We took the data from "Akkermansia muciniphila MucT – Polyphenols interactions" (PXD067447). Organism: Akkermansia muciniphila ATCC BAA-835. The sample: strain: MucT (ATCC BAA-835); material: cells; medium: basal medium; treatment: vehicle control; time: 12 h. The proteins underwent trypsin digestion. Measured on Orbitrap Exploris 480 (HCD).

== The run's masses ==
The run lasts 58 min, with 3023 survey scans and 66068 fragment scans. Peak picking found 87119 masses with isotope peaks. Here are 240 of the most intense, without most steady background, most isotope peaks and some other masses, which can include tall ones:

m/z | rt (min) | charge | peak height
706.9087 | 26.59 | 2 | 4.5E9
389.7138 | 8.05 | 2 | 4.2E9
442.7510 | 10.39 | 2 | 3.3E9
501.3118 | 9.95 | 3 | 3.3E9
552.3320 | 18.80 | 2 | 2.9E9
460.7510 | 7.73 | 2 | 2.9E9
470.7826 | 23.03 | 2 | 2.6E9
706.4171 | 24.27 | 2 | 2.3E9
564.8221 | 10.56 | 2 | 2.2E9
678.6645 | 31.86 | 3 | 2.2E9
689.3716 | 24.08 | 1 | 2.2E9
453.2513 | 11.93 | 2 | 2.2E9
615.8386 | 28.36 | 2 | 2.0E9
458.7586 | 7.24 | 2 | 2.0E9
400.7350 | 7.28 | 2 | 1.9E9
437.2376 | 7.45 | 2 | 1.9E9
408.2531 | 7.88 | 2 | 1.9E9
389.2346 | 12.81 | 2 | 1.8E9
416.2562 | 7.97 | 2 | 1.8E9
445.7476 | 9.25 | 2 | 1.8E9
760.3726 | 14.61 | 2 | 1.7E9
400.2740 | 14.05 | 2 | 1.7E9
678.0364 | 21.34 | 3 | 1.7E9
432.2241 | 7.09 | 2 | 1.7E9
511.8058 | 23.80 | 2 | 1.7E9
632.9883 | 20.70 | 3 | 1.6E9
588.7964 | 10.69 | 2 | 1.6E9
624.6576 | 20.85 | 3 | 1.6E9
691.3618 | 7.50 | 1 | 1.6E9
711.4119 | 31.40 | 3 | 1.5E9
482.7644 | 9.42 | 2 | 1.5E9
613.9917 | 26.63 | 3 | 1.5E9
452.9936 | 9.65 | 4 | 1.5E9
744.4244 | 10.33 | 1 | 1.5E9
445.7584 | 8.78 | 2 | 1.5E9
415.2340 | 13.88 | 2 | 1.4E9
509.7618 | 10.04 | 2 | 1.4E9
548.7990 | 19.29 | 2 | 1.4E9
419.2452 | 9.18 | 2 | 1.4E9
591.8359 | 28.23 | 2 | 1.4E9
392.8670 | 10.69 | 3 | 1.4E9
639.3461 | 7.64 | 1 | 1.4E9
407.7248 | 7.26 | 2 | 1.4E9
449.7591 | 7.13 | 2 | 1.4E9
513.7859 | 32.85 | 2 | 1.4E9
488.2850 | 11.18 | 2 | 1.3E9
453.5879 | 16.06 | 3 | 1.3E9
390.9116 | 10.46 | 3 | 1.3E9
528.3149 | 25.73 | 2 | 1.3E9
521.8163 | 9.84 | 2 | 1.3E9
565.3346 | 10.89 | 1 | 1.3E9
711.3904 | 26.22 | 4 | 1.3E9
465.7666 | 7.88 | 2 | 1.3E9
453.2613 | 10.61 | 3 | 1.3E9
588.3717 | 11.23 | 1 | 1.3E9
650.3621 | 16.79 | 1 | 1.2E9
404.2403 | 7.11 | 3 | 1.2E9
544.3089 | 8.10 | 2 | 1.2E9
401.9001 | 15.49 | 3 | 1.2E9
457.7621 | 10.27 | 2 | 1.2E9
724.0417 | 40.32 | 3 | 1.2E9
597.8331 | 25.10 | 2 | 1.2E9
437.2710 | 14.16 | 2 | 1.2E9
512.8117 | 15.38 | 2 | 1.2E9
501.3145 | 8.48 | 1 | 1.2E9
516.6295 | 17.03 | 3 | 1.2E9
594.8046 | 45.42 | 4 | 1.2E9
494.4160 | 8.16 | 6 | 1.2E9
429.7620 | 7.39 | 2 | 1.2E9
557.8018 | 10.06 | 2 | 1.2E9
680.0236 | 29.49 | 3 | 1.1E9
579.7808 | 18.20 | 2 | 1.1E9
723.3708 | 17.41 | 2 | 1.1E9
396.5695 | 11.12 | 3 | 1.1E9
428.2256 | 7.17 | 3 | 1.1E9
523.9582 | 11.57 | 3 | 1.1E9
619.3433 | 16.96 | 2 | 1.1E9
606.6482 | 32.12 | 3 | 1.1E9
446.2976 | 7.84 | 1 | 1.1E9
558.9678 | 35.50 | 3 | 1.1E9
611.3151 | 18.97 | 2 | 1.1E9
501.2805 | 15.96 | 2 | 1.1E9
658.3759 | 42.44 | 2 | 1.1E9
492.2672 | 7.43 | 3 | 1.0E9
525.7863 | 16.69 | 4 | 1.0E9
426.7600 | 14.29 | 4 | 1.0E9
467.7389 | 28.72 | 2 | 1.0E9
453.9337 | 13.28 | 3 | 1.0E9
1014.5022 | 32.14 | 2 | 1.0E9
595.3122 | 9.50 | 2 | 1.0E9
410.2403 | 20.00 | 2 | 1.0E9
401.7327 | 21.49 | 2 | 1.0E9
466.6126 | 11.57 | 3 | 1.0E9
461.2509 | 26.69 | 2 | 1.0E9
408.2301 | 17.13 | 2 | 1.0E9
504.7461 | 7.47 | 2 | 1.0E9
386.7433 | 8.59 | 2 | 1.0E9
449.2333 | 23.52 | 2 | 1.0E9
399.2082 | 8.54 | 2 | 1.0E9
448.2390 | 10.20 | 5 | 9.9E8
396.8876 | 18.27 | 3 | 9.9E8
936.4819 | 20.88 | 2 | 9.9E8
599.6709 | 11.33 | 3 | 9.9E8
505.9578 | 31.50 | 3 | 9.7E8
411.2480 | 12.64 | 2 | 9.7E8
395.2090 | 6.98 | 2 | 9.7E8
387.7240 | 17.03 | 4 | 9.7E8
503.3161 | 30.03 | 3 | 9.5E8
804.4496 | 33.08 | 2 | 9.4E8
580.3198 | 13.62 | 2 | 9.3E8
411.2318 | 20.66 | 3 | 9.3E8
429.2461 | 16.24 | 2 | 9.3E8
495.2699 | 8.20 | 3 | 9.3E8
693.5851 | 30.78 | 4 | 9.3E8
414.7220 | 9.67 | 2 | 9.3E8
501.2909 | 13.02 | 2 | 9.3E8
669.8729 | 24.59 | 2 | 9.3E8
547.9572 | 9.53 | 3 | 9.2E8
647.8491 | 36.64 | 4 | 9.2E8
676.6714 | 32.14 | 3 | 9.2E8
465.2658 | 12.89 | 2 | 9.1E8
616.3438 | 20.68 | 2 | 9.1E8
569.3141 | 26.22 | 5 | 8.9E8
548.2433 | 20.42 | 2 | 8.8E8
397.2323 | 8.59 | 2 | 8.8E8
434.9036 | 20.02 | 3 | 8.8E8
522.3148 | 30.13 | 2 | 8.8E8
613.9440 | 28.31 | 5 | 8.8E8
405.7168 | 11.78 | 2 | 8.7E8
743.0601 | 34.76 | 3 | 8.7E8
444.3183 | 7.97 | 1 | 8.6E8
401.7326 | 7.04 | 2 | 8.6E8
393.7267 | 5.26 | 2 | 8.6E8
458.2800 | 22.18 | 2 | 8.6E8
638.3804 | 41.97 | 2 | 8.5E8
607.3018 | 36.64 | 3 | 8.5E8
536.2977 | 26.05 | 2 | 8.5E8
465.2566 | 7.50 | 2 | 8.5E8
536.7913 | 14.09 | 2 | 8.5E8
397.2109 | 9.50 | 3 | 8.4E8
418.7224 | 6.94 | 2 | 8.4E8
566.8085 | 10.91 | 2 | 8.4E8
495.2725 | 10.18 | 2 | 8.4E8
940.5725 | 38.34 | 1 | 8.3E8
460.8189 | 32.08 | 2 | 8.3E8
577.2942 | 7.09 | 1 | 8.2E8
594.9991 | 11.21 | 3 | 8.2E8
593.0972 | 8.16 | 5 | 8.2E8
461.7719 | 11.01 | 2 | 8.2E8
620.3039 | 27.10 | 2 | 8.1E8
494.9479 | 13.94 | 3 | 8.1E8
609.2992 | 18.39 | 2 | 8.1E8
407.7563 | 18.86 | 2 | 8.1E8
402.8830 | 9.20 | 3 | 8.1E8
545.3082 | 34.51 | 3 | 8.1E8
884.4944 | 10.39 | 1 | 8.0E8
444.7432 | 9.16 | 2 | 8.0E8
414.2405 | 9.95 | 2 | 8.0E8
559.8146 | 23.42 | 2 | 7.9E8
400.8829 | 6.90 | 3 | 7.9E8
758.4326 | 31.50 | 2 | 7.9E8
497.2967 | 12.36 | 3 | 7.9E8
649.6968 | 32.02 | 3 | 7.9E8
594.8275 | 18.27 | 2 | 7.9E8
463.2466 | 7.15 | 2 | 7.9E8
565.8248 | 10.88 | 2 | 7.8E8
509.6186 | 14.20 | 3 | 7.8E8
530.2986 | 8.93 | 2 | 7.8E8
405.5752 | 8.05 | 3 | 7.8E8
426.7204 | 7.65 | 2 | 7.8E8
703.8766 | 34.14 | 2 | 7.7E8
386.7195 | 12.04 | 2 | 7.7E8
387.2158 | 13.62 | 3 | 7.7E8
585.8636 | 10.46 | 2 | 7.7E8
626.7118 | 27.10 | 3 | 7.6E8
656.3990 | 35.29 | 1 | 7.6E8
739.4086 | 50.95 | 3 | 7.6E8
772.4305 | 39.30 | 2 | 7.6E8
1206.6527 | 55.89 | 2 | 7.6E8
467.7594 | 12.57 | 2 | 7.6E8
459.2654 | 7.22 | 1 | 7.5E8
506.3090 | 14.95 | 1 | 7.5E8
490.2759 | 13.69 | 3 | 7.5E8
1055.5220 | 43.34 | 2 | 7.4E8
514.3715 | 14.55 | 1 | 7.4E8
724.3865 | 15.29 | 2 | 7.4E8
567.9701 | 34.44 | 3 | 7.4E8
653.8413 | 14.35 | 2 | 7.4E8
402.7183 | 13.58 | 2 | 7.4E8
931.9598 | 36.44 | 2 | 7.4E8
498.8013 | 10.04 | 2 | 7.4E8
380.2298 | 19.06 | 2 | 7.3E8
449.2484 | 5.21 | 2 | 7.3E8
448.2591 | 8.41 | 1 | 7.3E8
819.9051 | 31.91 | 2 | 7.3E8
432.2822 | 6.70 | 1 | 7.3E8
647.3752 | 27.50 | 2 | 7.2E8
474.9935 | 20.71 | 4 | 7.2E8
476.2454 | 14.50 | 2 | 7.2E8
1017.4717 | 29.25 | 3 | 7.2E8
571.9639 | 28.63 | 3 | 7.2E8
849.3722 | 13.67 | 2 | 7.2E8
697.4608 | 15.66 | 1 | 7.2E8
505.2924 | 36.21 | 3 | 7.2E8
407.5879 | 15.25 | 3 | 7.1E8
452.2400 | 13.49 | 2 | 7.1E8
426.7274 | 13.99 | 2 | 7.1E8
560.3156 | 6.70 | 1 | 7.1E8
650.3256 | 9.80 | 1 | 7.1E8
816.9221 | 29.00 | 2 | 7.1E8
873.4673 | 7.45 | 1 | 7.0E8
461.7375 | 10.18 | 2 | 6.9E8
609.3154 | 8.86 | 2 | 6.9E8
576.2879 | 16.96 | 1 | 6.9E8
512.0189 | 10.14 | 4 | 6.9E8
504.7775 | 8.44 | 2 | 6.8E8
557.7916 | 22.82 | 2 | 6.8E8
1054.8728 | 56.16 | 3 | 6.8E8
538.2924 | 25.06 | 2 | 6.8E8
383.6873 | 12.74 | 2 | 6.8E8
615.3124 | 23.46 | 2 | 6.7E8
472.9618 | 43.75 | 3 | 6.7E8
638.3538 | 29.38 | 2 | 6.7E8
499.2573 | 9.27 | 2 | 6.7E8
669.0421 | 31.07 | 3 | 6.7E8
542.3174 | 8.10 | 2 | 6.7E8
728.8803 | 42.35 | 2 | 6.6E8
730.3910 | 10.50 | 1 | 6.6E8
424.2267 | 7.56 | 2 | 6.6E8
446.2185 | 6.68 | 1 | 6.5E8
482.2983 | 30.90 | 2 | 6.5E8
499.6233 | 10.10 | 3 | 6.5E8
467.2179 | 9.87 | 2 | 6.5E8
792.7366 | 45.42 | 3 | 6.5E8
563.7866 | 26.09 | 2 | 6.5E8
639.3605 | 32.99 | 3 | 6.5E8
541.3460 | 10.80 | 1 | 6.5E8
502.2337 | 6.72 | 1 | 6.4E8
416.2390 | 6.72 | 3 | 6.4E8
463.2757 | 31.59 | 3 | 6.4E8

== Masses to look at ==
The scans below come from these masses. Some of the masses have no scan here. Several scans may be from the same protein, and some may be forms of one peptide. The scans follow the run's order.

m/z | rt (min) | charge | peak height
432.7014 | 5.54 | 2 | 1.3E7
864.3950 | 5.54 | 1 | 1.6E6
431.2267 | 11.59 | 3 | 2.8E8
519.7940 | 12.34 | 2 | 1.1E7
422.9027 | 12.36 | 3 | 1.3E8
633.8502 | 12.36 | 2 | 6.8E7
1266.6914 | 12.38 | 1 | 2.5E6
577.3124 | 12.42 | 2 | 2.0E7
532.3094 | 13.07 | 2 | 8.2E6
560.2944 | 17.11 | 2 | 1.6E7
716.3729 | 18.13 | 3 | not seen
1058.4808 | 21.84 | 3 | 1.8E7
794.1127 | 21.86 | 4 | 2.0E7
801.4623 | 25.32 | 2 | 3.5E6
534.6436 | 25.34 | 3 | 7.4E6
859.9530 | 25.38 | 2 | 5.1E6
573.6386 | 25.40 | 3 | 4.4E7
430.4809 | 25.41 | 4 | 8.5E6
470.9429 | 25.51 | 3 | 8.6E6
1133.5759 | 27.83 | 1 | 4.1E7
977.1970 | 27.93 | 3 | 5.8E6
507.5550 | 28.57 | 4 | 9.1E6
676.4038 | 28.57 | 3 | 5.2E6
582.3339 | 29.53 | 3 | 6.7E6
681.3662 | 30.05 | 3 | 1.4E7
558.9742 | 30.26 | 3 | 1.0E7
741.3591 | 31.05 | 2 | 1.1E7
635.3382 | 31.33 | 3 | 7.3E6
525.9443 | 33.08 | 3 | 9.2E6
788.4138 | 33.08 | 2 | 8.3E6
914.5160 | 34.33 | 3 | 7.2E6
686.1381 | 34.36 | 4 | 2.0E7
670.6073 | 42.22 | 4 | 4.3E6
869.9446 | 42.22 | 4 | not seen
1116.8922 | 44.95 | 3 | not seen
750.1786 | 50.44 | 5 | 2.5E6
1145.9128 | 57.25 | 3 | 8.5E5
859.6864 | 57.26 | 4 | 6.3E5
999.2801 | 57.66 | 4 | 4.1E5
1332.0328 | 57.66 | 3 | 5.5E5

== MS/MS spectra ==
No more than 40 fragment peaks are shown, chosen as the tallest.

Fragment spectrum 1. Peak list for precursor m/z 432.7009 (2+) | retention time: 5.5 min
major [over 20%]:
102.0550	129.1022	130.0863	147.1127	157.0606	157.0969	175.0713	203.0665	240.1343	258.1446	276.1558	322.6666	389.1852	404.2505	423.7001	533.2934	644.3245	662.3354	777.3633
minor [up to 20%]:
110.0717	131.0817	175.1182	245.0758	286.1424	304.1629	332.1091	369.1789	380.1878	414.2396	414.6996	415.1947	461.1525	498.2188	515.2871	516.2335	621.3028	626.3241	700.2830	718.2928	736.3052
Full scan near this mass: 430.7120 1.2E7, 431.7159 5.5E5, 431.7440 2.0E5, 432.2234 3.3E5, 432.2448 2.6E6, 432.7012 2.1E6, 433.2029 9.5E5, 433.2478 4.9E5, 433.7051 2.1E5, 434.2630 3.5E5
First choice: SDEEKEK
Assignment confidence: 99%
What each peak is: 102.06 imm(E), 129.10 y1-H2O, 130.09 y1-NH3, 147.11 y1, 175.07 a2, 203.07 b2, 245.08 internal DE, 258.14 y2-H2O, 276.16 y2, 322.67 y5-H2O²⁺, 332.11 b3, 389.19 y6²⁺, 404.25 y3, 423.70 precursor-H2O²⁺, 461.15 b4, 515.29 y4-H2O, 516.23 internal EEKE, 533.29 y4, 644.32 y5-H2O, 662.34 y5, 700.28 b6-H2O, 718.29 b6, 777.36 y6

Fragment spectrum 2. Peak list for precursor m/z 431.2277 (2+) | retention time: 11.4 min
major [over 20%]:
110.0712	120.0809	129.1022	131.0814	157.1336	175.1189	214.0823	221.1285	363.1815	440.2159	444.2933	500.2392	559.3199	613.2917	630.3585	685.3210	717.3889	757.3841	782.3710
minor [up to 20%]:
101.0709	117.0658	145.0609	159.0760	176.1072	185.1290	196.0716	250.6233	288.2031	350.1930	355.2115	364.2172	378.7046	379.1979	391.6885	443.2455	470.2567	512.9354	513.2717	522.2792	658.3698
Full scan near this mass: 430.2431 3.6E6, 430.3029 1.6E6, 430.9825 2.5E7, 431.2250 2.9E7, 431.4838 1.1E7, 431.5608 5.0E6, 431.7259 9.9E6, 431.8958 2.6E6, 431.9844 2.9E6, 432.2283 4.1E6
First choice: GSSADGVLR
Assignment confidence: 99%
What each peak is: 117.07 a2, 145.06 b2, 175.12 y1, 214.08 b3-H2O, 288.20 y2, 350.19 y7-H2O²⁺, 444.29 y4, 559.32 y5, 630.36 y6, 717.39 y7
Probably co-isolated: ALEKRPFPPGQHGMR (4+, m/z 430.98): 185.13 b2, 363.18 y3, 500.24 y4, 685.32 y6, 782.37 y7

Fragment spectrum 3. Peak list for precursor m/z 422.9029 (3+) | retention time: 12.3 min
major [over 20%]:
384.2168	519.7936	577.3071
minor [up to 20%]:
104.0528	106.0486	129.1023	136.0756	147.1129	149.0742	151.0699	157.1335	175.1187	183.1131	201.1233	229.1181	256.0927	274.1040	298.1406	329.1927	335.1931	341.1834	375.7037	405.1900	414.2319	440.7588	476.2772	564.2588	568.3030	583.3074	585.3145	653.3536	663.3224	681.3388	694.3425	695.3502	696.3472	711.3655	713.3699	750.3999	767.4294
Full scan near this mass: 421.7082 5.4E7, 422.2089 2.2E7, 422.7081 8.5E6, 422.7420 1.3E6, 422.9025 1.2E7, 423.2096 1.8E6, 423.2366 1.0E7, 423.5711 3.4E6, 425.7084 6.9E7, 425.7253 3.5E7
First choice: LDSAIPGRQPGR
Assignment confidence: 99%
What each peak is: 175.12 y1, 201.12 a2, 229.12 b2, 256.09 internal DSA-H2O, 274.10 internal DSA, 298.14 b3-H2O, 329.19 y3, 375.70 y7-NH3²⁺, 384.22 y7²⁺, 440.76 y8²⁺, 476.28 y9²⁺, 519.79 y10²⁺, 568.30 y11-H2O²⁺, 577.31 y11²⁺, 653.35 y6-NH3, 750.40 y7-NH3, 767.43 y7

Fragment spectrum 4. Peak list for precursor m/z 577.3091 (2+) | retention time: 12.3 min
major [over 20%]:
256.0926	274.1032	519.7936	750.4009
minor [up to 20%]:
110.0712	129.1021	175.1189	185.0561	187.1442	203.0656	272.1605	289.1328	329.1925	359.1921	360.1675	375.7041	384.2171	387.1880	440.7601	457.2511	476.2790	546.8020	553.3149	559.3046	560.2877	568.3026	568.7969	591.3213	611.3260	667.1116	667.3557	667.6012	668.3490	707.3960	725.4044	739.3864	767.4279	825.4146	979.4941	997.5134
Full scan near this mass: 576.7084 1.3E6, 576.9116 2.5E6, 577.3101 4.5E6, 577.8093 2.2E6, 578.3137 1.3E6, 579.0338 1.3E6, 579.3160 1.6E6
Against scan 3, this peptide measures about 113.08 Da lighter. The peaks in common include that scan's y1, y3, y7, y7²⁺, y8²⁺, y9²⁺ and y10²⁺.
First choice: DSAIPGRQPGR
Assignment confidence: 99%
What each peak is: 175.12 y1, 185.06 b2-H2O, 203.07 b2, 256.09 b3-H2O, 272.16 internal SAI, 274.10 b3, 329.19 y3, 359.19 a4, 375.70 y7-NH3²⁺, 384.22 y7²⁺, 387.19 b4, 440.76 y8²⁺, 457.25 y4, 476.28 y9²⁺, 519.79 y10²⁺, 568.30 precursor-H2O²⁺, 568.80 precursor-NH3²⁺, 750.40 y7-NH3, 767.43 y7, 825.41 b8, 979.49 b10

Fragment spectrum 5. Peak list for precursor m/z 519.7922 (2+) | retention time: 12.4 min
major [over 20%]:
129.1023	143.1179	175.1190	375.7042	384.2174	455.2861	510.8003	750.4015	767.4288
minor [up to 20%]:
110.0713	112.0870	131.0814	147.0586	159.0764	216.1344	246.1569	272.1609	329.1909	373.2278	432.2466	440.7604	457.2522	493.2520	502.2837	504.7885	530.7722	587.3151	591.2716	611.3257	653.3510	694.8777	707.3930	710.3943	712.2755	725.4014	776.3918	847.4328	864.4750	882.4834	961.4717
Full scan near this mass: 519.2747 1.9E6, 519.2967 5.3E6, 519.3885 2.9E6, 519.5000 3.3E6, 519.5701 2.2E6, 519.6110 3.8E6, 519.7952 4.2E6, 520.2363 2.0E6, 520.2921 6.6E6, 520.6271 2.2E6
Against scan 4, this peptide measures about 115.03 Da lighter. Shared peaks include scan 4's y1, y3, y4, y7, y7²⁺ and y8²⁺. Shifted by that mass: that scan's b4 to 272.16 (b3 here), b8 to 710.39 (b7 here), b10 to 864.48 (b9 here).
First choice: SAIPGRQPGR
Assignment confidence: 98%
What each peak is: 112.09 imm(R-NH3), 131.08 a2, 159.08 b2, 175.12 y1, 272.16 b3, 329.19 y3, 375.70 y7-NH3²⁺, 384.22 y7²⁺, 432.25 y8-NH3²⁺, 440.76 y8²⁺, 457.25 y4, 653.35 y6-NH3, 710.39 b7, 750.40 y7-NH3, 767.43 y7, 864.48 b9

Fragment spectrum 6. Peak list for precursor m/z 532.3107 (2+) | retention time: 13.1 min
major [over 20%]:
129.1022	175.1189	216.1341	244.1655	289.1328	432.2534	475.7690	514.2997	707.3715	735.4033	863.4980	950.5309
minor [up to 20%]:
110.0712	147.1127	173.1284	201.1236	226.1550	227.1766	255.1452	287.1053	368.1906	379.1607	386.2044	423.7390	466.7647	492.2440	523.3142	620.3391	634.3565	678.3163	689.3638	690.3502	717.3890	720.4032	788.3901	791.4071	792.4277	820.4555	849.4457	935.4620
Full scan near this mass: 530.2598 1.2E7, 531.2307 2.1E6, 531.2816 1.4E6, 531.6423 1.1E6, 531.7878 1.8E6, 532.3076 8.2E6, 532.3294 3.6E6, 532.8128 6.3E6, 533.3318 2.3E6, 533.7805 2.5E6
First choice: ISKTYNIPK
Assignment confidence: 99%
What each peak is: 129.10 y1-H2O, 147.11 y1, 173.13 a2, 201.12 b2, 216.13 internal SK, 226.16 y2-H2O, 244.17 y2, 379.16 internal TYN, 423.74 y7-NH3²⁺, 432.25 y7²⁺, 466.76 y8-H2O²⁺, 475.77 y8²⁺, 492.24 internal TYNI, 634.36 y5, 689.36 b6-H2O, 690.35 b6-NH3, 707.37 b6, 717.39 y6-H2O, 735.40 y6, 820.46 b7, 863.50 y7, 950.53 y8
Probably co-isolated: GREYTALPR (2+, m/z 531.79): 175.12 y1, 678.32 b6, 720.40 y6, 791.41 b7, 849.45 y7

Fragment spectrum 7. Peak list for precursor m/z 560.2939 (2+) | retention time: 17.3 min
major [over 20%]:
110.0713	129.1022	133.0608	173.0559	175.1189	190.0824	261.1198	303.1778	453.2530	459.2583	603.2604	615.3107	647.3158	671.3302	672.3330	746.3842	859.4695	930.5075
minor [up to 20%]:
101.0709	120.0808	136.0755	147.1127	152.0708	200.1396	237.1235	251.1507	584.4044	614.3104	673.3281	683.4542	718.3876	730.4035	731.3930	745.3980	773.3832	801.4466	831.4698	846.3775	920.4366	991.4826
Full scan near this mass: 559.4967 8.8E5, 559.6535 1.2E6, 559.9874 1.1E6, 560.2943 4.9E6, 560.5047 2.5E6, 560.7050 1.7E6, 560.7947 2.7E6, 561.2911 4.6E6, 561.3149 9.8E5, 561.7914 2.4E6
First choice: KAFGLPDDEK
Assignment confidence: 90%
What each peak is: 120.08 imm(F), 129.10 y1-H2O, 147.11 y1, 200.14 b2, 603.26 y5, 920.44 y8, 991.48 y9

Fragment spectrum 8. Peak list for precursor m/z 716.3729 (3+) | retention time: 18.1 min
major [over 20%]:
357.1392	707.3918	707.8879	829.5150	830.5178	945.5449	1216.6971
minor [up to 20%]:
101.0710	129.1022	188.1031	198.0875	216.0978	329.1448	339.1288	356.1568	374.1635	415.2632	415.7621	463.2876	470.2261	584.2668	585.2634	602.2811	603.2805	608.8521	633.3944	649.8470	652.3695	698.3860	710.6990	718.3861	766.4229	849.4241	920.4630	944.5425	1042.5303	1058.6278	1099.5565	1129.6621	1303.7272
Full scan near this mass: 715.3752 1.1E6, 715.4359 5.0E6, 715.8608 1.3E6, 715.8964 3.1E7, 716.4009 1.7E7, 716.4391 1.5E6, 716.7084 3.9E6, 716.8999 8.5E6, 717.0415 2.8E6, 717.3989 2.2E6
First choice: NGERPLVFEGKAMETANKR
Assignment confidence: 90%
What each peak is: 649.85 b12²⁺, 710.70 precursor-NH3³⁺, 718.39 y6, 766.42 b7, 849.42 y7, 920.46 y8, 1042.53 b9, 1099.56 b10
Probably co-isolated: QSSALDPVGITSKK (2+, m/z 715.90): 216.10 b2, 463.29 y4, 602.28 b6, 633.39 y6, 829.52 y8, 944.54 y9

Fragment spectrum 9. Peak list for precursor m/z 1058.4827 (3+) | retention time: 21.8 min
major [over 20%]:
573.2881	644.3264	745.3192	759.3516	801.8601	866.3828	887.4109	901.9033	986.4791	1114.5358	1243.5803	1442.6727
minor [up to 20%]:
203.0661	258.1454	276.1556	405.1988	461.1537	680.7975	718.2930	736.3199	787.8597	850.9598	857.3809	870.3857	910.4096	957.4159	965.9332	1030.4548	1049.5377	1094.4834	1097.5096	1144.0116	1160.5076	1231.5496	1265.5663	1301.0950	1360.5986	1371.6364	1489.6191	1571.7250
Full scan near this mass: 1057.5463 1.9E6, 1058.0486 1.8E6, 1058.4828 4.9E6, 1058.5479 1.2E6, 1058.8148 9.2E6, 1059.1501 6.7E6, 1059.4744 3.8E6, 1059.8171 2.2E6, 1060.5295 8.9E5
Relative to scan 1, this peptide measures about 2309.04 Da heavier. The peaks in common include scan 1's b2, b4, b6 and y2.
First choice: SDEEKEKNAEAEELEAQEQVQDAPAEEK
Assignment confidence: 99%
What each peak is: 203.07 b2, 258.15 y2-H2O, 276.16 y2, 405.20 y3, 461.15 b4, 573.29 y5, 644.33 y6, 680.80 b12²⁺, 718.29 b6, 736.32 b13-H2O²⁺, 745.32 b13²⁺, 759.35 y7, 801.86 b14²⁺, 857.38 b15-H2O²⁺, 866.38 b15²⁺, 870.39 y8-NH3, 887.41 y8, 901.90 b16²⁺, 957.42 b17-NH3²⁺, 965.93 b17²⁺, 986.48 y9, 1030.45 b18²⁺, 1094.48 b19²⁺, 1097.51 y10-NH3, 1114.54 y10, 1144.01 b20²⁺, 1160.51 b10, 1231.55 b11, 1243.58 y11, 1265.57 b22²⁺, 1301.10 b23²⁺, 1360.60 b12, 1371.64 y12, 1442.67 y13, 1489.62 b13, 1571.73 y14

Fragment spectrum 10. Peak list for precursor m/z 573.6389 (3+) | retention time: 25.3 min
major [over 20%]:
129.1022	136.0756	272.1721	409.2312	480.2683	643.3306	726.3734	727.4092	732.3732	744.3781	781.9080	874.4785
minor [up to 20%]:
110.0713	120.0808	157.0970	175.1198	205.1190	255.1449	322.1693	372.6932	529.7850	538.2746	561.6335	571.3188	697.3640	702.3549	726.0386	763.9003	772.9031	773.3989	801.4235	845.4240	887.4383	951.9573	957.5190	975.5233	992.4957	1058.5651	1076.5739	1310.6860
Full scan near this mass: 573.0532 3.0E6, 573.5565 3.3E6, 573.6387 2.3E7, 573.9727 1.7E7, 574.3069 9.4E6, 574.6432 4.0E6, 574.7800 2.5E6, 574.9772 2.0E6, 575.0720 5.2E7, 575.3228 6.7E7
First choice: GVVSRIDFTTYAHPR
Assignment confidence: 99%
What each peak is: 110.07 imm(H), 120.08 imm(F), 129.10 a2, 136.08 imm(Y), 157.10 b2, 175.12 y1, 205.12 y3²⁺, 255.14 y2-NH3, 272.17 y2, 322.17 y5²⁺, 372.69 y6²⁺, 409.23 y3, 480.27 y4, 529.79 b10-H2O²⁺, 643.33 y5, 726.37 y6-H2O, 727.41 b7, 732.37 y12²⁺, 744.38 y6, 772.90 b14²⁺, 773.40 y13-NH3²⁺, 781.91 y13²⁺, 845.42 y7, 874.48 b8, 957.52 b9-H2O, 975.52 b9, 992.50 y8, 1058.57 b10-H2O, 1076.57 b10, 1310.69 b12

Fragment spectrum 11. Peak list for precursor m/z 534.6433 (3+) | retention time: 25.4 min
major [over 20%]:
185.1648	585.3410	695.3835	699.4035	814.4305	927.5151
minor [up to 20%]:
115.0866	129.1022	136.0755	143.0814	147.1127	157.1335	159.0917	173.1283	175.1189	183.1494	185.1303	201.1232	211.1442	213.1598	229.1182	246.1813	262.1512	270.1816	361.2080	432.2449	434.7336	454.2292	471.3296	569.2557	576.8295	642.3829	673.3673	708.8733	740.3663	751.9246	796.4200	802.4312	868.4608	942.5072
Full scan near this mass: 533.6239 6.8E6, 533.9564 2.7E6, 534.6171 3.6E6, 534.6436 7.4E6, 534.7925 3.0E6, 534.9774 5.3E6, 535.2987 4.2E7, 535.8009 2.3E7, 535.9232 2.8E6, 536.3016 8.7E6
First choice: VIGYPIGGNRLSVTR
Assignment confidence: 90%
What each peak is: 136.08 imm(Y), 175.12 y1, 185.16 a2, 213.16 b2, 270.18 b3, 576.83 y11-NH3²⁺, 585.34 y11²⁺, 695.38 y13²⁺, 751.92 y14²⁺, 942.51 y9-NH3
Probably co-isolated: AAIDGPLADVK (2+, m/z 535.30): 143.08 b2, 147.11 y1, 246.18 y2, 361.21 y3, 432.24 y4, 642.38 y6, 699.40 y7, 814.43 y8, 927.52 y9

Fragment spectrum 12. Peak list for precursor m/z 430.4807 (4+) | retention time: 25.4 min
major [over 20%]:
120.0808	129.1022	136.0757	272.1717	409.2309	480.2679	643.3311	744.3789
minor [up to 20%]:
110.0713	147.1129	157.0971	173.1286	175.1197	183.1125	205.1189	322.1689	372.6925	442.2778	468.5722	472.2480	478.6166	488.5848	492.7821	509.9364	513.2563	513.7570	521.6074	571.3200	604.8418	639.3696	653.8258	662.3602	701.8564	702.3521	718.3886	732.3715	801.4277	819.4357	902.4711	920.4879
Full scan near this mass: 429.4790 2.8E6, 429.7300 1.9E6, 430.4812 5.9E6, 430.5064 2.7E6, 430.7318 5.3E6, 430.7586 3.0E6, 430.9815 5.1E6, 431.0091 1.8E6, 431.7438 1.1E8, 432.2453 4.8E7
Same neutral mass as scan 10, in a different charge state and at about the same time. The peaks in common include scan 10's y3, y3²⁺, y4, y5, y5²⁺, y6, y6²⁺ and y12²⁺.
First choice: GVVSRIDFTTYAHPR
Assignment confidence: 99%
What each peak is: 110.07 imm(H), 120.08 imm(F), 129.10 a2, 136.08 imm(Y), 157.10 b2, 175.12 y1, 205.12 y3²⁺, 272.17 y2, 322.17 y5²⁺, 372.69 y6²⁺, 409.23 y3, 442.28 internal VVSR, 472.25 internal SRID, 480.27 y4, 488.58 y12³⁺, 521.61 y13³⁺, 643.33 y5, 732.37 y12²⁺, 744.38 y6

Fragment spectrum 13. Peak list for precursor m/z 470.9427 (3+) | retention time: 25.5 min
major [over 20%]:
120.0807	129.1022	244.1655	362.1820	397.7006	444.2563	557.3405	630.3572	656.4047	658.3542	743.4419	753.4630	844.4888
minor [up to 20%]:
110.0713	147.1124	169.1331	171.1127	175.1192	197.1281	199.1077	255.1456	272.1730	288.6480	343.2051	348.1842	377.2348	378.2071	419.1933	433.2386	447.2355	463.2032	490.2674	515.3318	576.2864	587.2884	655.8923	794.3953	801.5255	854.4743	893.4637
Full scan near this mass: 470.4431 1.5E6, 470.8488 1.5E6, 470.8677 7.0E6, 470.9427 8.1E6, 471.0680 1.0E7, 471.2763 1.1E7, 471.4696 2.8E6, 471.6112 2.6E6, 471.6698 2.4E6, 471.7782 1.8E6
First choice: VKDFPAPVLTAPR
Assignment confidence: 99%
What each peak is: 120.08 imm(F), 169.13 internal PV-CO, 175.12 y1, 197.13 internal PV, 255.15 y2-NH3, 272.17 y2, 343.21 y3, 377.23 y7²⁺, 378.21 b7²⁺, 444.26 y4, 490.27 b4, 557.34 y5, 630.36 a6, 656.40 y6, 658.35 b6, 753.46 y7, 854.47 b8
Probably co-isolated: HTSHLFAVFPGNQISKLKTPK (5+, m/z 470.87): 147.11 y1, 244.17 y2, 463.20 b4, 576.29 b5, 794.40 b7, 893.46 b8

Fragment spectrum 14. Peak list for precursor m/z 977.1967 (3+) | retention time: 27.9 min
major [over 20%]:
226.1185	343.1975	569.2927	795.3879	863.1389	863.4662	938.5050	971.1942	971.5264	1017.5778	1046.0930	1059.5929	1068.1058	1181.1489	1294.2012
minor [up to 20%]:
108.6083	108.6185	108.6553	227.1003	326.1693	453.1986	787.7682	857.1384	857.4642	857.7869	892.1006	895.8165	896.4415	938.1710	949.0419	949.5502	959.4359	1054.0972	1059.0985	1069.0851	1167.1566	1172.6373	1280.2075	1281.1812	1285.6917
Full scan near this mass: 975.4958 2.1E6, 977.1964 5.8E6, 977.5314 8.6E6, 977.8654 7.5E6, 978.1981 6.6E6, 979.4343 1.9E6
First choice: GYMLKDRLLRPANVVVAHTPEPEPQV
Assignment confidence: 60%
What each peak is: 226.12 internal PQ, 326.17 y3-NH3, 343.20 y3, 453.20 internal PEPE, 569.29 y5, 795.39 y7, 896.44 y8, 949.04 b17²⁺, 949.55 b17²⁺ isotope, 971.19 precursor-H2O³⁺, 971.53 precursor-NH3³⁺, 1017.58 b18²⁺, 1059.10 b19-H2O²⁺, 1059.59 b19-NH3²⁺, 1068.11 b19²⁺, 1172.64 b21-NH3²⁺, 1181.15 b21²⁺, 1285.69 b23-NH3²⁺, 1294.20 b23²⁺

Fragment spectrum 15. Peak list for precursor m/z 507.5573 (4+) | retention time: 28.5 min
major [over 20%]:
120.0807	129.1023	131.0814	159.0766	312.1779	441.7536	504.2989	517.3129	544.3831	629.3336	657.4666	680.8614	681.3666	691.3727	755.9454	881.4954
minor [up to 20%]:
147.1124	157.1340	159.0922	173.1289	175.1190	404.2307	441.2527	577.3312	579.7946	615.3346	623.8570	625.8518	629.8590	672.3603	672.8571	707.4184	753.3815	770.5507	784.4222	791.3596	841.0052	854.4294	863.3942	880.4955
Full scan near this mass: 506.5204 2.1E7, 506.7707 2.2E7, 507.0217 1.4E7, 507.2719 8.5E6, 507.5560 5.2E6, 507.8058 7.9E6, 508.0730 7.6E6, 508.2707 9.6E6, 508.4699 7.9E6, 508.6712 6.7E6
First choice: KAFGLPDDEKGVLIGKVLK
Assignment confidence: 90%
What each peak is: 120.08 imm(F), 129.10 y1-H2O, 147.11 y1, 404.23 b4, 504.30 y14³⁺, 517.31 b5, 544.38 y5, 579.79 b11²⁺, 629.33 b12²⁺, 657.47 y6, 707.42 y13²⁺, 755.95 y14²⁺, 770.55 y7, 841.01 y16²⁺

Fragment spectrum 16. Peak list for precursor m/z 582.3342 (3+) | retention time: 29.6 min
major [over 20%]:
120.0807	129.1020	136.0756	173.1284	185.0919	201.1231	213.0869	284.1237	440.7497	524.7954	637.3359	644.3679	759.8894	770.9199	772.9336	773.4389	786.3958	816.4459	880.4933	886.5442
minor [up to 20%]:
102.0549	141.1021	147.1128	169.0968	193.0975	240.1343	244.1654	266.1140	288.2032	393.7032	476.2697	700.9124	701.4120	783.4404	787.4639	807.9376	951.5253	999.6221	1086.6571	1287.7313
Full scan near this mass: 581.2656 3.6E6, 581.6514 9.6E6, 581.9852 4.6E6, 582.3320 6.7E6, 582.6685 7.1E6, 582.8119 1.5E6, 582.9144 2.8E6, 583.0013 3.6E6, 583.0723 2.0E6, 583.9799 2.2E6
First choice: LSGSISNSIVEKINGVK
Assignment confidence: 99%
What each peak is: 102.05 imm(E), 129.10 y1-H2O, 147.11 y1, 173.13 a2, 201.12 b2, 240.13 b3-H2O, 644.37 y12²⁺, 700.91 y13²⁺, 701.41 y13²⁺ isotope, 772.93 y15²⁺, 773.44 y15²⁺ isotope, 787.46 y7, 807.94 y16-NH3²⁺, 816.45 y16²⁺, 886.54 y8, 999.62 y9, 1086.66 y10, 1287.73 y12

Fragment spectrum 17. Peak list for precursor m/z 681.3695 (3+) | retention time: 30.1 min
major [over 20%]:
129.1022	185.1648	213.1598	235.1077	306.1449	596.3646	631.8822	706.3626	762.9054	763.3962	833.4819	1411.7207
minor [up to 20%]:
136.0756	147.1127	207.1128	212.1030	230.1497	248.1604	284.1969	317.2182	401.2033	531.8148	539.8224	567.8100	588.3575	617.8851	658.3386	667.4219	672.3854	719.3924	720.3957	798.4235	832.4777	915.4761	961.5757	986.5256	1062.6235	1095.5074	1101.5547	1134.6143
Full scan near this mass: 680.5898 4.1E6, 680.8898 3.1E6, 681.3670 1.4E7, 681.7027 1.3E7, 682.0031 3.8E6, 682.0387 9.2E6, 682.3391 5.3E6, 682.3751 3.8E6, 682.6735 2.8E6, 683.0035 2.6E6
First choice: LVAYALPNVDATRPEDLGK
Assignment confidence: 99%
What each peak is: 129.10 y1-H2O, 136.08 imm(Y), 147.11 y1, 185.16 a2, 207.11 internal AY-CO, 212.10 internal PN, 213.16 b2, 235.11 internal AY, 284.20 b3, 306.14 internal AYA, 317.22 y3, 658.34 y6, 706.36 y13²⁺, 762.91 y14²⁺, 798.42 y15²⁺, 986.53 y9, 1101.55 y10, 1411.72 y13

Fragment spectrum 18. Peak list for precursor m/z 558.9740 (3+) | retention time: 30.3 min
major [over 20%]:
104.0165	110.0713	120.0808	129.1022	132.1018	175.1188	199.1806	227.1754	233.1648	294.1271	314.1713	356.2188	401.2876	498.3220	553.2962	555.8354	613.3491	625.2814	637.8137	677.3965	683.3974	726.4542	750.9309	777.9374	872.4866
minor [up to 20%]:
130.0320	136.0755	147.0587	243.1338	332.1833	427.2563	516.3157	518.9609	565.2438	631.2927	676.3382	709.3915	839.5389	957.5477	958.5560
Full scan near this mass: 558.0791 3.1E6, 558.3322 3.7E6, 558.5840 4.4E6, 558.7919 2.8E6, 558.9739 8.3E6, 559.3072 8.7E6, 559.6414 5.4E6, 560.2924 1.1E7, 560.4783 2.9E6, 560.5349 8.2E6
First choice: C(+71.04)FKDDRLPLDIIR
Assignment confidence: 90%
What each peak is: 120.08 imm(F), 147.06 a1, 175.12 y1, 199.18 internal II-CO, 227.18 internal II, 294.13 a2, 401.29 y3, 498.32 y8²⁺, 516.32 y4, 553.30 precursor-NH3³⁺, 555.84 y9²⁺, 565.24 b4, 613.35 y10²⁺, 637.81 b10²⁺, 677.40 y11²⁺, 726.45 y6, 750.93 y12²⁺, 839.54 y7

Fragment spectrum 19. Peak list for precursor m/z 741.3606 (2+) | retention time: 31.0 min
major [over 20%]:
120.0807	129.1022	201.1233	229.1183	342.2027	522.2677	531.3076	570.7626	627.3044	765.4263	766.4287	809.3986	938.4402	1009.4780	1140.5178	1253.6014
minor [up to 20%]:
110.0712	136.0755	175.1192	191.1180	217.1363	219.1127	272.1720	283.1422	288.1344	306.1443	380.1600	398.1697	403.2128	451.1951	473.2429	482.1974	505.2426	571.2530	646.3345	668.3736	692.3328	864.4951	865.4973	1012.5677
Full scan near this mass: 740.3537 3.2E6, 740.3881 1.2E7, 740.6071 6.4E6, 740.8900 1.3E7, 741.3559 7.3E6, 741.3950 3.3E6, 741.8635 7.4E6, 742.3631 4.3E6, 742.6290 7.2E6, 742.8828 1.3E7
First choice: DLLMAEYDKMPR
Assignment confidence: 99%
What each peak is: 136.08 imm(Y), 175.12 y1, 201.12 a2, 229.12 b2, 272.17 y2, 342.20 b3, 403.21 y3, 473.24 b4, 505.24 y8²⁺, 531.31 y4, 570.76 y9²⁺, 627.30 y10²⁺, 646.33 y5, 809.40 y6, 938.44 y7, 1009.48 y8, 1140.52 y9, 1253.60 y10
Probably co-isolated: AFSYFVPPQAQPK (2+, m/z 740.38): 219.11 b2, 306.14 b3, 668.37 y6, 765.43 y7, 864.50 y8

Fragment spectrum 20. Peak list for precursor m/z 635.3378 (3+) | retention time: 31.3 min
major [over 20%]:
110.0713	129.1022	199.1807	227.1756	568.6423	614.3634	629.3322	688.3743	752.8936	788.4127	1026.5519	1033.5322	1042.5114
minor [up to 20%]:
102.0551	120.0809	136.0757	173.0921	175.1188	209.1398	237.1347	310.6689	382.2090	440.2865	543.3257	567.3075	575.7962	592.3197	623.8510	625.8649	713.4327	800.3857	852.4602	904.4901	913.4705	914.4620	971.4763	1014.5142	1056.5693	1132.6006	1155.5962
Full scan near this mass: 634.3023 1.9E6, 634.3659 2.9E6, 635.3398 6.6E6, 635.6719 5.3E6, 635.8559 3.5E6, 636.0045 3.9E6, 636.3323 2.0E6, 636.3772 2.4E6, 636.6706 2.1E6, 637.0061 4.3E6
First choice: EAKAEEIALLTDMASRR
Assignment confidence: 99%
What each peak is: 102.06 a1, 173.09 a2, 175.12 y1, 199.18 internal LL-CO, 227.18 internal LL, 310.67 y5²⁺, 382.21 b4-H2O, 567.31 y10²⁺, 568.64 y15³⁺, 592.32 y16³⁺, 623.85 y11²⁺, 629.33 precursor-H2O³⁺, 688.37 y12²⁺, 752.89 y13²⁺, 788.41 y14²⁺, 852.46 y15²⁺

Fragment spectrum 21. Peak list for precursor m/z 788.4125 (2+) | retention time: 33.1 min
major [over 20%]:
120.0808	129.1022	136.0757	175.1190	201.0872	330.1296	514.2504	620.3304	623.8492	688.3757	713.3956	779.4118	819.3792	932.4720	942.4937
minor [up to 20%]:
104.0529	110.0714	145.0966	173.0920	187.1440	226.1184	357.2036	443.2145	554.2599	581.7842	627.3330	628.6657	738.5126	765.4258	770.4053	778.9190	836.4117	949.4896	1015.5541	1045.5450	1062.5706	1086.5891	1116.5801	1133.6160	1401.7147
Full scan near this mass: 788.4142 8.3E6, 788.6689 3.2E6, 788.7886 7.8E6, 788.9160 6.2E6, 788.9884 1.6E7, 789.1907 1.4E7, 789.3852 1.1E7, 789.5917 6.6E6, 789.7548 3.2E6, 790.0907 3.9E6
Against scan 20, the neutral mass is about 328.18 Da lighter. The peaks in common include that scan's y1, y11²⁺ and y12²⁺.
First choice: AEEIALLTDMASRR
Assignment confidence: 99%
What each peak is: 104.05 imm(M), 173.09 a2, 175.12 y1, 201.09 b2, 330.13 b3, 443.21 b4, 514.25 b5, 620.33 y5, 623.85 y11²⁺, 627.33 b6, 688.38 y12²⁺, 779.41 precursor-H2O²⁺, 819.38 y7-NH3, 836.41 y7, 932.47 y8-NH3, 949.49 y8, 1045.55 y9-NH3, 1062.57 y9, 1116.58 y10-NH3, 1133.62 y10, 1401.71 b13

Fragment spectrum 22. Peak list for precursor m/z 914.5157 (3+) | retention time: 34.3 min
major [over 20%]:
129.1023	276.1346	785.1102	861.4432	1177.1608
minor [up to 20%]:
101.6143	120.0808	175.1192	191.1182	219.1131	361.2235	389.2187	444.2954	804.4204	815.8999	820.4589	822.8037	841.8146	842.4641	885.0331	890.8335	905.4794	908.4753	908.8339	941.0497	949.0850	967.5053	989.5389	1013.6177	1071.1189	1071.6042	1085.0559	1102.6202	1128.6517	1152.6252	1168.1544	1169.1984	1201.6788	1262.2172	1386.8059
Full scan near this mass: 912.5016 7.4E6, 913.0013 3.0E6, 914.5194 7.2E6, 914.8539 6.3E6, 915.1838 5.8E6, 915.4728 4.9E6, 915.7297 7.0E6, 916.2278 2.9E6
First choice: AFGLPDDEKGVLIGKVLKGSSADGVLR
Assignment confidence: 99%
What each peak is: 120.08 imm(F), 175.12 y1, 191.12 a2, 219.11 b2, 276.13 b3, 361.22 a4, 389.22 b4, 444.30 y4, 804.42 y8, 820.46 b16²⁺, 822.80 y24³⁺, 841.81 y25³⁺, 861.44 y9, 885.03 y18²⁺, 890.83 y26³⁺, 908.83 precursor-NH3³⁺, 941.05 b18²⁺, 949.09 y19²⁺, 989.54 y10, 1013.62 y20²⁺, 1071.12 y21²⁺, 1102.62 y11, 1168.15 y23-H2O²⁺, 1177.16 y23²⁺, 1201.68 y12, 1262.22 y25²⁺, 1386.81 y14

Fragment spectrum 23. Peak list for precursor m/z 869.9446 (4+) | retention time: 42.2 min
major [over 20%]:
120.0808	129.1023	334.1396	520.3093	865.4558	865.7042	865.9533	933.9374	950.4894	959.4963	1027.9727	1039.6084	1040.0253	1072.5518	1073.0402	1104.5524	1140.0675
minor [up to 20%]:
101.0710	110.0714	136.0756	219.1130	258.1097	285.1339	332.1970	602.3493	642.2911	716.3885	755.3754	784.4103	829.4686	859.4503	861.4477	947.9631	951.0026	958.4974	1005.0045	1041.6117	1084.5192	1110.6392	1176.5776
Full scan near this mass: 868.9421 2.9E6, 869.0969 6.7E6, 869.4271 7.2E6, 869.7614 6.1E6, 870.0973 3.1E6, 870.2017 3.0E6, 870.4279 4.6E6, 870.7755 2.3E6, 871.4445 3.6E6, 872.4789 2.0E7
First choice: HFLEDIKDGVYDGYVDMGIQAAPILNPAMRK
Assignment confidence: 90%
What each peak is: 101.07 imm(Q), 110.07 imm(H), 120.08 imm(F), 129.10 y1-H2O, 136.08 imm(Y), 285.13 b2, 520.31 y9²⁺, 602.35 y5, 642.29 b5, 716.39 y6, 755.38 b6, 829.47 y7, 865.46 b7-H2O, 933.94 b16²⁺, 1027.97 b18²⁺, 1039.61 y9, 1084.52 b19²⁺, 1110.64 y10

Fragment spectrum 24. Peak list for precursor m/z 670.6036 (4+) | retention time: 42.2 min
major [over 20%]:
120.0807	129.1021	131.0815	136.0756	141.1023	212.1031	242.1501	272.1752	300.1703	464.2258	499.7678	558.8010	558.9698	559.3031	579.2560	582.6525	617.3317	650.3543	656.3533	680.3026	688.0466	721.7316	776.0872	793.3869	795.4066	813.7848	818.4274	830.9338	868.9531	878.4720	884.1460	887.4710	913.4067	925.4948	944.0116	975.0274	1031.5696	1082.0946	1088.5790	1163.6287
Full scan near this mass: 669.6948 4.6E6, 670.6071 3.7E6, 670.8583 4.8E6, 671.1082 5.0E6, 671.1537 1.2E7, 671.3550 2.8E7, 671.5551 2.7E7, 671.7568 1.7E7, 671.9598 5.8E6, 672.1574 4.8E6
First choice: MLLDRFREAKAEEIALLTDMASR
Assignment confidence: 90%
What each peak is: 120.08 imm(F), 464.23 y4, 579.26 y5, 680.30 y6, 793.39 y7, 795.41 b13²⁺, 878.47 b15-H2O²⁺, 887.47 b15²⁺, 944.01 b16²⁺

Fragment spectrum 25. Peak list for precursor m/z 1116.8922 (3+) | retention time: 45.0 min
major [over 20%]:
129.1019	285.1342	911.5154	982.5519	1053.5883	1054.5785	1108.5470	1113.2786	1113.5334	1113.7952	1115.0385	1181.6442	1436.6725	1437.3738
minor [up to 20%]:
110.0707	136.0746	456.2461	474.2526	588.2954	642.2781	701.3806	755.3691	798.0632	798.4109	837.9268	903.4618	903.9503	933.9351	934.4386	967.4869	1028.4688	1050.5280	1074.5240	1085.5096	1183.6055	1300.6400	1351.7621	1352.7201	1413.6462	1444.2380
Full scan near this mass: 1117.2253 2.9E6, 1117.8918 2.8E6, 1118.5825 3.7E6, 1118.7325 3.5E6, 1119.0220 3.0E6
Compared with scan 23, this peptide measures about 128.09 Da lighter. Recurring here: scan 23's b2, b5, b6 and b16²⁺. Moved by the same mass: scan 23's y5 to 474.25 (y4 here), y6 to 588.30 (y5 here), y7 to 701.38 (y6 here), y9 to 911.52 (y8 here), y10 to 982.55 (y9 here).
First choice: HFLEDIKDGVYDGYVDMGIQAAPILNPAMR
Assignment confidence: 90%
What each peak is: 110.07 imm(H), 136.07 imm(Y), 285.13 b2, 474.25 y4, 588.30 y5, 642.28 b5, 701.38 y6, 755.37 b6, 911.52 y8, 933.94 b16²⁺, 934.44 b16²⁺ isotope, 982.55 y9, 1053.59 y10, 1181.64 y11, 1300.64 b11-NH3, 1351.76 y13

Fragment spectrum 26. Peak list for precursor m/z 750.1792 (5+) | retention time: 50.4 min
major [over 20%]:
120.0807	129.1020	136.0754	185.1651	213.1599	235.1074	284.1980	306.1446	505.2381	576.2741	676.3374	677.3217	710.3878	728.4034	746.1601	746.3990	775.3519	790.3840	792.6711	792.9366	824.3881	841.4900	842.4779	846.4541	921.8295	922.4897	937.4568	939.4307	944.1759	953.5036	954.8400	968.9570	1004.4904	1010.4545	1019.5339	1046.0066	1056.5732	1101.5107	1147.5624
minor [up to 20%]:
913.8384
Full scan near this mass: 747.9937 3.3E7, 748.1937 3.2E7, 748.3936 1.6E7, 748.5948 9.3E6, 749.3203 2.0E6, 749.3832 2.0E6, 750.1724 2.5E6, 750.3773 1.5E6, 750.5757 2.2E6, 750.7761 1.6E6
First choice: LVAYALPNVDATRPEDLGKDAIEDAVADFTANESR
Assignment confidence: 90%
What each peak is: 120.08 imm(F), 136.08 imm(Y), 185.17 a2, 213.16 b2, 235.11 internal AY, 284.20 b3, 306.14 internal AYA, 505.24 y4, 576.27 y5, 677.32 y6, 824.39 y7, 842.48 b8, 1010.45 y9, 1056.57 b10

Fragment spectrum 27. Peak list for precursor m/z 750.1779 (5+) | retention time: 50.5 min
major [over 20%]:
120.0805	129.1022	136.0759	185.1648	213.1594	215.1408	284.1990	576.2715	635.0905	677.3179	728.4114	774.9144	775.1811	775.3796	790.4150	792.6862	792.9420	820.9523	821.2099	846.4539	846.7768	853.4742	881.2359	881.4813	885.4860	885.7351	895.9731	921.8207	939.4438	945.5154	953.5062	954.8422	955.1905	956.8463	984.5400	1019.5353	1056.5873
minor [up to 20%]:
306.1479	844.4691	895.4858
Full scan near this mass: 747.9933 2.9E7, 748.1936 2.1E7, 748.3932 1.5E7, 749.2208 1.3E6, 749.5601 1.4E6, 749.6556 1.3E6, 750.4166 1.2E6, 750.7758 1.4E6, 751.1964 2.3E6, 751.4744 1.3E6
Same precursor as scan 26 and at about the same time. Shared peaks include scan 26's b2, b3, b10, y5 and y6.
First choice: LVAYALPNVDATRPEDLGKDAIEDAVADFTANESR
Assignment confidence: 60%
What each peak is: 120.08 imm(F), 136.08 imm(Y), 185.16 a2, 213.16 b2, 284.20 b3, 576.27 y5, 677.32 y6, 1056.59 b10

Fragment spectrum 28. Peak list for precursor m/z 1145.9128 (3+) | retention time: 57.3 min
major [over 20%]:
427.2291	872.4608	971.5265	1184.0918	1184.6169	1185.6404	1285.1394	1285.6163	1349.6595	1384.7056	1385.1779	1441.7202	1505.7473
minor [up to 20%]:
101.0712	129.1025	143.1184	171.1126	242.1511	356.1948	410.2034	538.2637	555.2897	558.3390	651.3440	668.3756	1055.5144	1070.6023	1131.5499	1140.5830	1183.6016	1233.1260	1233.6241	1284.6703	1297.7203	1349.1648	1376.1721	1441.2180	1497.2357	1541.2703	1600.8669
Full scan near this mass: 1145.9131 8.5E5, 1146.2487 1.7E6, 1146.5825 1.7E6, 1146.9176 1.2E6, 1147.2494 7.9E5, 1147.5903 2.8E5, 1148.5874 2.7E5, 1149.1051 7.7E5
First choice: GIANAQIAECVGTVQEMVNTSINVVNAEAQLAR plus a sodium ion in place of a proton (+21.982 Da), site not determined
Assignment confidence: 40%
What each peak is: 101.07 imm(Q), 143.12 a2, 171.11 b2, 242.15 b3, 356.19 b4, 410.20 b5-NH3, 427.23 b5, 538.26 b6-NH3, 555.29 b6, 558.34 y5, 651.34 b7-NH3, 668.38 b7, 872.46 y8, 971.53 y9, 1070.60 y10, 1183.60 y22²⁺, 1233.13 y23²⁺, 1233.62 y23²⁺ isotope, 1297.72 y12, 1349.16 y25²⁺, 1349.66 y25²⁺ isotope, 1376.17 y26-NH3²⁺, 1441.22 y27²⁺

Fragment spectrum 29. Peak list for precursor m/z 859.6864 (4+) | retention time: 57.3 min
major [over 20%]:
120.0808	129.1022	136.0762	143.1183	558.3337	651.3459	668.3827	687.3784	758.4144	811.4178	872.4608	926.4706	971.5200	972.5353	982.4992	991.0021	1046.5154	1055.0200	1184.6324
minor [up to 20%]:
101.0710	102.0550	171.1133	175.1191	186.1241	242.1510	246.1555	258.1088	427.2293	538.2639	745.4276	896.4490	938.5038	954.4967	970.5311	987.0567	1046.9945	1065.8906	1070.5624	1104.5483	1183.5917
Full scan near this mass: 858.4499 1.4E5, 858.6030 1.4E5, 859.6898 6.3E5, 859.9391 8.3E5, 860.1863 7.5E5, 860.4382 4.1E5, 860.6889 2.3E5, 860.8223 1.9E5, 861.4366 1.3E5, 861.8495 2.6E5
First choice: unknown

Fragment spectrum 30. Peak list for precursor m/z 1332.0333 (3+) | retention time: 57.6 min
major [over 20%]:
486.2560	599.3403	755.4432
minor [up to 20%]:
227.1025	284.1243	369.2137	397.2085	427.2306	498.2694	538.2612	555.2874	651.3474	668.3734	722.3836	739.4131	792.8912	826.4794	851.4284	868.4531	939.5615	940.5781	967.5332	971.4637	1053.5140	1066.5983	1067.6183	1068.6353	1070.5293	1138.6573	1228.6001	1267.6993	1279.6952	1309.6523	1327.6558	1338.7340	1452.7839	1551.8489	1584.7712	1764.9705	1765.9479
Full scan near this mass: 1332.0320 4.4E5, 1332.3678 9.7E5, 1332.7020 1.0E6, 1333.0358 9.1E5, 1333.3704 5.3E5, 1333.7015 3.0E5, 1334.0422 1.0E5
First choice: GIANAQIAECVGTVQEMVNTSINVVNAEAQLARIPEGLA
Assignment confidence: 90%
What each peak is: 227.10 internal PE, 284.12 internal PEG, 397.21 internal IPEG, 427.23 b5, 486.26 y5, 538.26 b6-NH3, 555.29 b6, 599.34 y6, 651.35 b7-NH3, 668.37 b7, 722.38 b8-NH3, 739.41 b8, 755.44 y7, 826.48 y8, 851.43 b9-NH3, 868.45 b9, 939.56 y9, 971.46 b10, 1053.51 b11-NH3, 1067.62 y10, 1070.53 b11, 1138.66 y11, 1228.60 b13, 1267.70 y12, 1309.65 b14-H2O, 1327.66 b14, 1338.73 y13, 1452.78 y14, 1551.85 y15, 1584.77 b16, 1764.97 y17

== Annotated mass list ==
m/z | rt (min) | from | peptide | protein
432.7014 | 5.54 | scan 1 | SDEEKEK | grpE
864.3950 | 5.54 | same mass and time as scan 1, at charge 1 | SDEEKEK | grpE
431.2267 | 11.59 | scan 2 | GSSADGVLR | 2-alkenal reductase (B2UPX1)
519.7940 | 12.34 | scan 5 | SAIPGRQPGR | 2-alkenal reductase (B2UPX1)
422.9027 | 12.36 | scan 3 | LDSAIPGRQPGR | 2-alkenal reductase (B2UPX1)
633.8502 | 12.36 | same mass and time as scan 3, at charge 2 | LDSAIPGRQPGR | 2-alkenal reductase (B2UPX1)
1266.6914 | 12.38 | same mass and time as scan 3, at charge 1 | LDSAIPGRQPGR | 2-alkenal reductase (B2UPX1)
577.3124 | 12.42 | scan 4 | DSAIPGRQPGR | 2-alkenal reductase (B2UPX1)
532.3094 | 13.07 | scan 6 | ISKTYNIPK | 2-alkenal reductase (B2UPX1)
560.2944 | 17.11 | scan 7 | KAFGLPDDEK | 2-alkenal reductase (B2UPX1)
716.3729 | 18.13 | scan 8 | NGERPLVFEGKAMETANKR | 2-alkenal reductase (B2UPX1)
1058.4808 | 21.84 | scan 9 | SDEEKEKNAEAEELEAQEQVQDAPAEEK | grpE
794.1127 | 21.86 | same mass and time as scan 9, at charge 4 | SDEEKEKNAEAEELEAQEQVQDAPAEEK | grpE
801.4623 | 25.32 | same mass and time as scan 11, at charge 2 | VIGYPIGGNRLSVTR | 2-alkenal reductase (B2UPX1)
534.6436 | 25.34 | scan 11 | VIGYPIGGNRLSVTR | 2-alkenal reductase (B2UPX1)
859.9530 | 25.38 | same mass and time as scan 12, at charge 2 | GVVSRIDFTTYAHPR | 2-alkenal reductase (B2UPX1)
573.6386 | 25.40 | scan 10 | GVVSRIDFTTYAHPR | 2-alkenal reductase (B2UPX1)
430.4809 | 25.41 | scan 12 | GVVSRIDFTTYAHPR | 2-alkenal reductase (B2UPX1)
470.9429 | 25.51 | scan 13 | VKDFPAPVLTAPR | mnmE
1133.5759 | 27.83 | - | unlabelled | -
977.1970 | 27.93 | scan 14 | GYMLKDRLLRPANVVVAHTPEPEPQV (uncertain) | grpE, if the peptide is right
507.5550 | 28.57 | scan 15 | KAFGLPDDEKGVLIGKVLK | 2-alkenal reductase (B2UPX1)
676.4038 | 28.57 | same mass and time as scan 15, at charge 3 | KAFGLPDDEKGVLIGKVLK | 2-alkenal reductase (B2UPX1)
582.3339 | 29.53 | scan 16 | LSGSISNSIVEKINGVK | 2-alkenal reductase (B2UPX1)
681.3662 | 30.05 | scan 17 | LVAYALPNVDATRPEDLGK | MotA/TolQ/ExbB proton channel (B2UP16)
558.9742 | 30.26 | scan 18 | C(+71.04)FKDDRLPLDIIR | 2-alkenal reductase (B2UPX1)
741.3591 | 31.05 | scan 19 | DLLMAEYDKMPR | 2-alkenal reductase (B2UPX1)
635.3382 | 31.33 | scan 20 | EAKAEEIALLTDMASRR | indole-3-glycerol-phosphate synthase (B2ULG7)
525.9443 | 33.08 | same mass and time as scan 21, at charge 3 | AEEIALLTDMASRR | indole-3-glycerol-phosphate synthase (B2ULG7)
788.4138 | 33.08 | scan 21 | AEEIALLTDMASRR | indole-3-glycerol-phosphate synthase (B2ULG7)
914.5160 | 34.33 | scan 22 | AFGLPDDEKGVLIGKVLKGSSADGVLR | 2-alkenal reductase (B2UPX1)
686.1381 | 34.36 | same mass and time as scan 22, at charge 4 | AFGLPDDEKGVLIGKVLKGSSADGVLR | 2-alkenal reductase (B2UPX1)
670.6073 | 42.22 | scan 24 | MLLDRFREAKAEEIALLTDMASR | indole-3-glycerol-phosphate synthase (B2ULG7)
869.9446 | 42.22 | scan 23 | HFLEDIKDGVYDGYVDMGIQAAPILNPAMRK | 2-alkenal reductase (B2UPX1)
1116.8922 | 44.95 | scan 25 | HFLEDIKDGVYDGYVDMGIQAAPILNPAMR | 2-alkenal reductase (B2UPX1)
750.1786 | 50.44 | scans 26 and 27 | LVAYALPNVDATRPEDLGKDAIEDAVADFTANESR | MotA/TolQ/ExbB proton channel (B2UP16)
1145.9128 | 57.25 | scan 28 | GIANAQIAECVGTVQEMVNTSINVVNAEAQLAR + a sodium ion in place of a proton (+21.982 Da) (site open) (only a guess) | MotA/TolQ/ExbB proton channel (B2UP16), if the peptide is right
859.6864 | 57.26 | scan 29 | unlabelled | -
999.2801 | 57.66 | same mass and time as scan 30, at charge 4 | GIANAQIAECVGTVQEMVNTSINVVNAEAQLARIPEGLA | MotA/TolQ/ExbB proton channel (B2UP16)
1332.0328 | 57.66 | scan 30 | GIANAQIAECVGTVQEMVNTSINVVNAEAQLARIPEGLA | MotA/TolQ/ExbB proton channel (B2UP16)

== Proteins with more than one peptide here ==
- Scans 1 and 9: 2 peptides of Protein GrpE (grpE, B2UL08). These scans cover residues 2-29 of its 184 residues. Scan 14 may belong here too.
- Scans 2, 3, 4, 5, 6, 7, 8, 10, 11, 12, 15, 16, 18, 19, 22, 23 and 25: 16 peptides of 2-alkenal reductase (Amuc_0669, B2UPX1). These scans cover residues 158-187, 240-297, 332-344, 362-373, 434-450, 476-503 and 507-518 of its 524 residues.
- Scans 17, 26 and 30: 3 peptides of MotA/TolQ/ExbB proton channel (Amuc_0548, B2UP16). These scans cover residues 115-149 and 225-263 of its 263 residues. Scans 27 and 28 may belong here too.
- Scans 20, 21 and 24: 3 peptides of indole-3-glycerol-phosphate synthase (Amuc_1533, B2ULG7). These scans cover residues 1-24 of its 261 residues.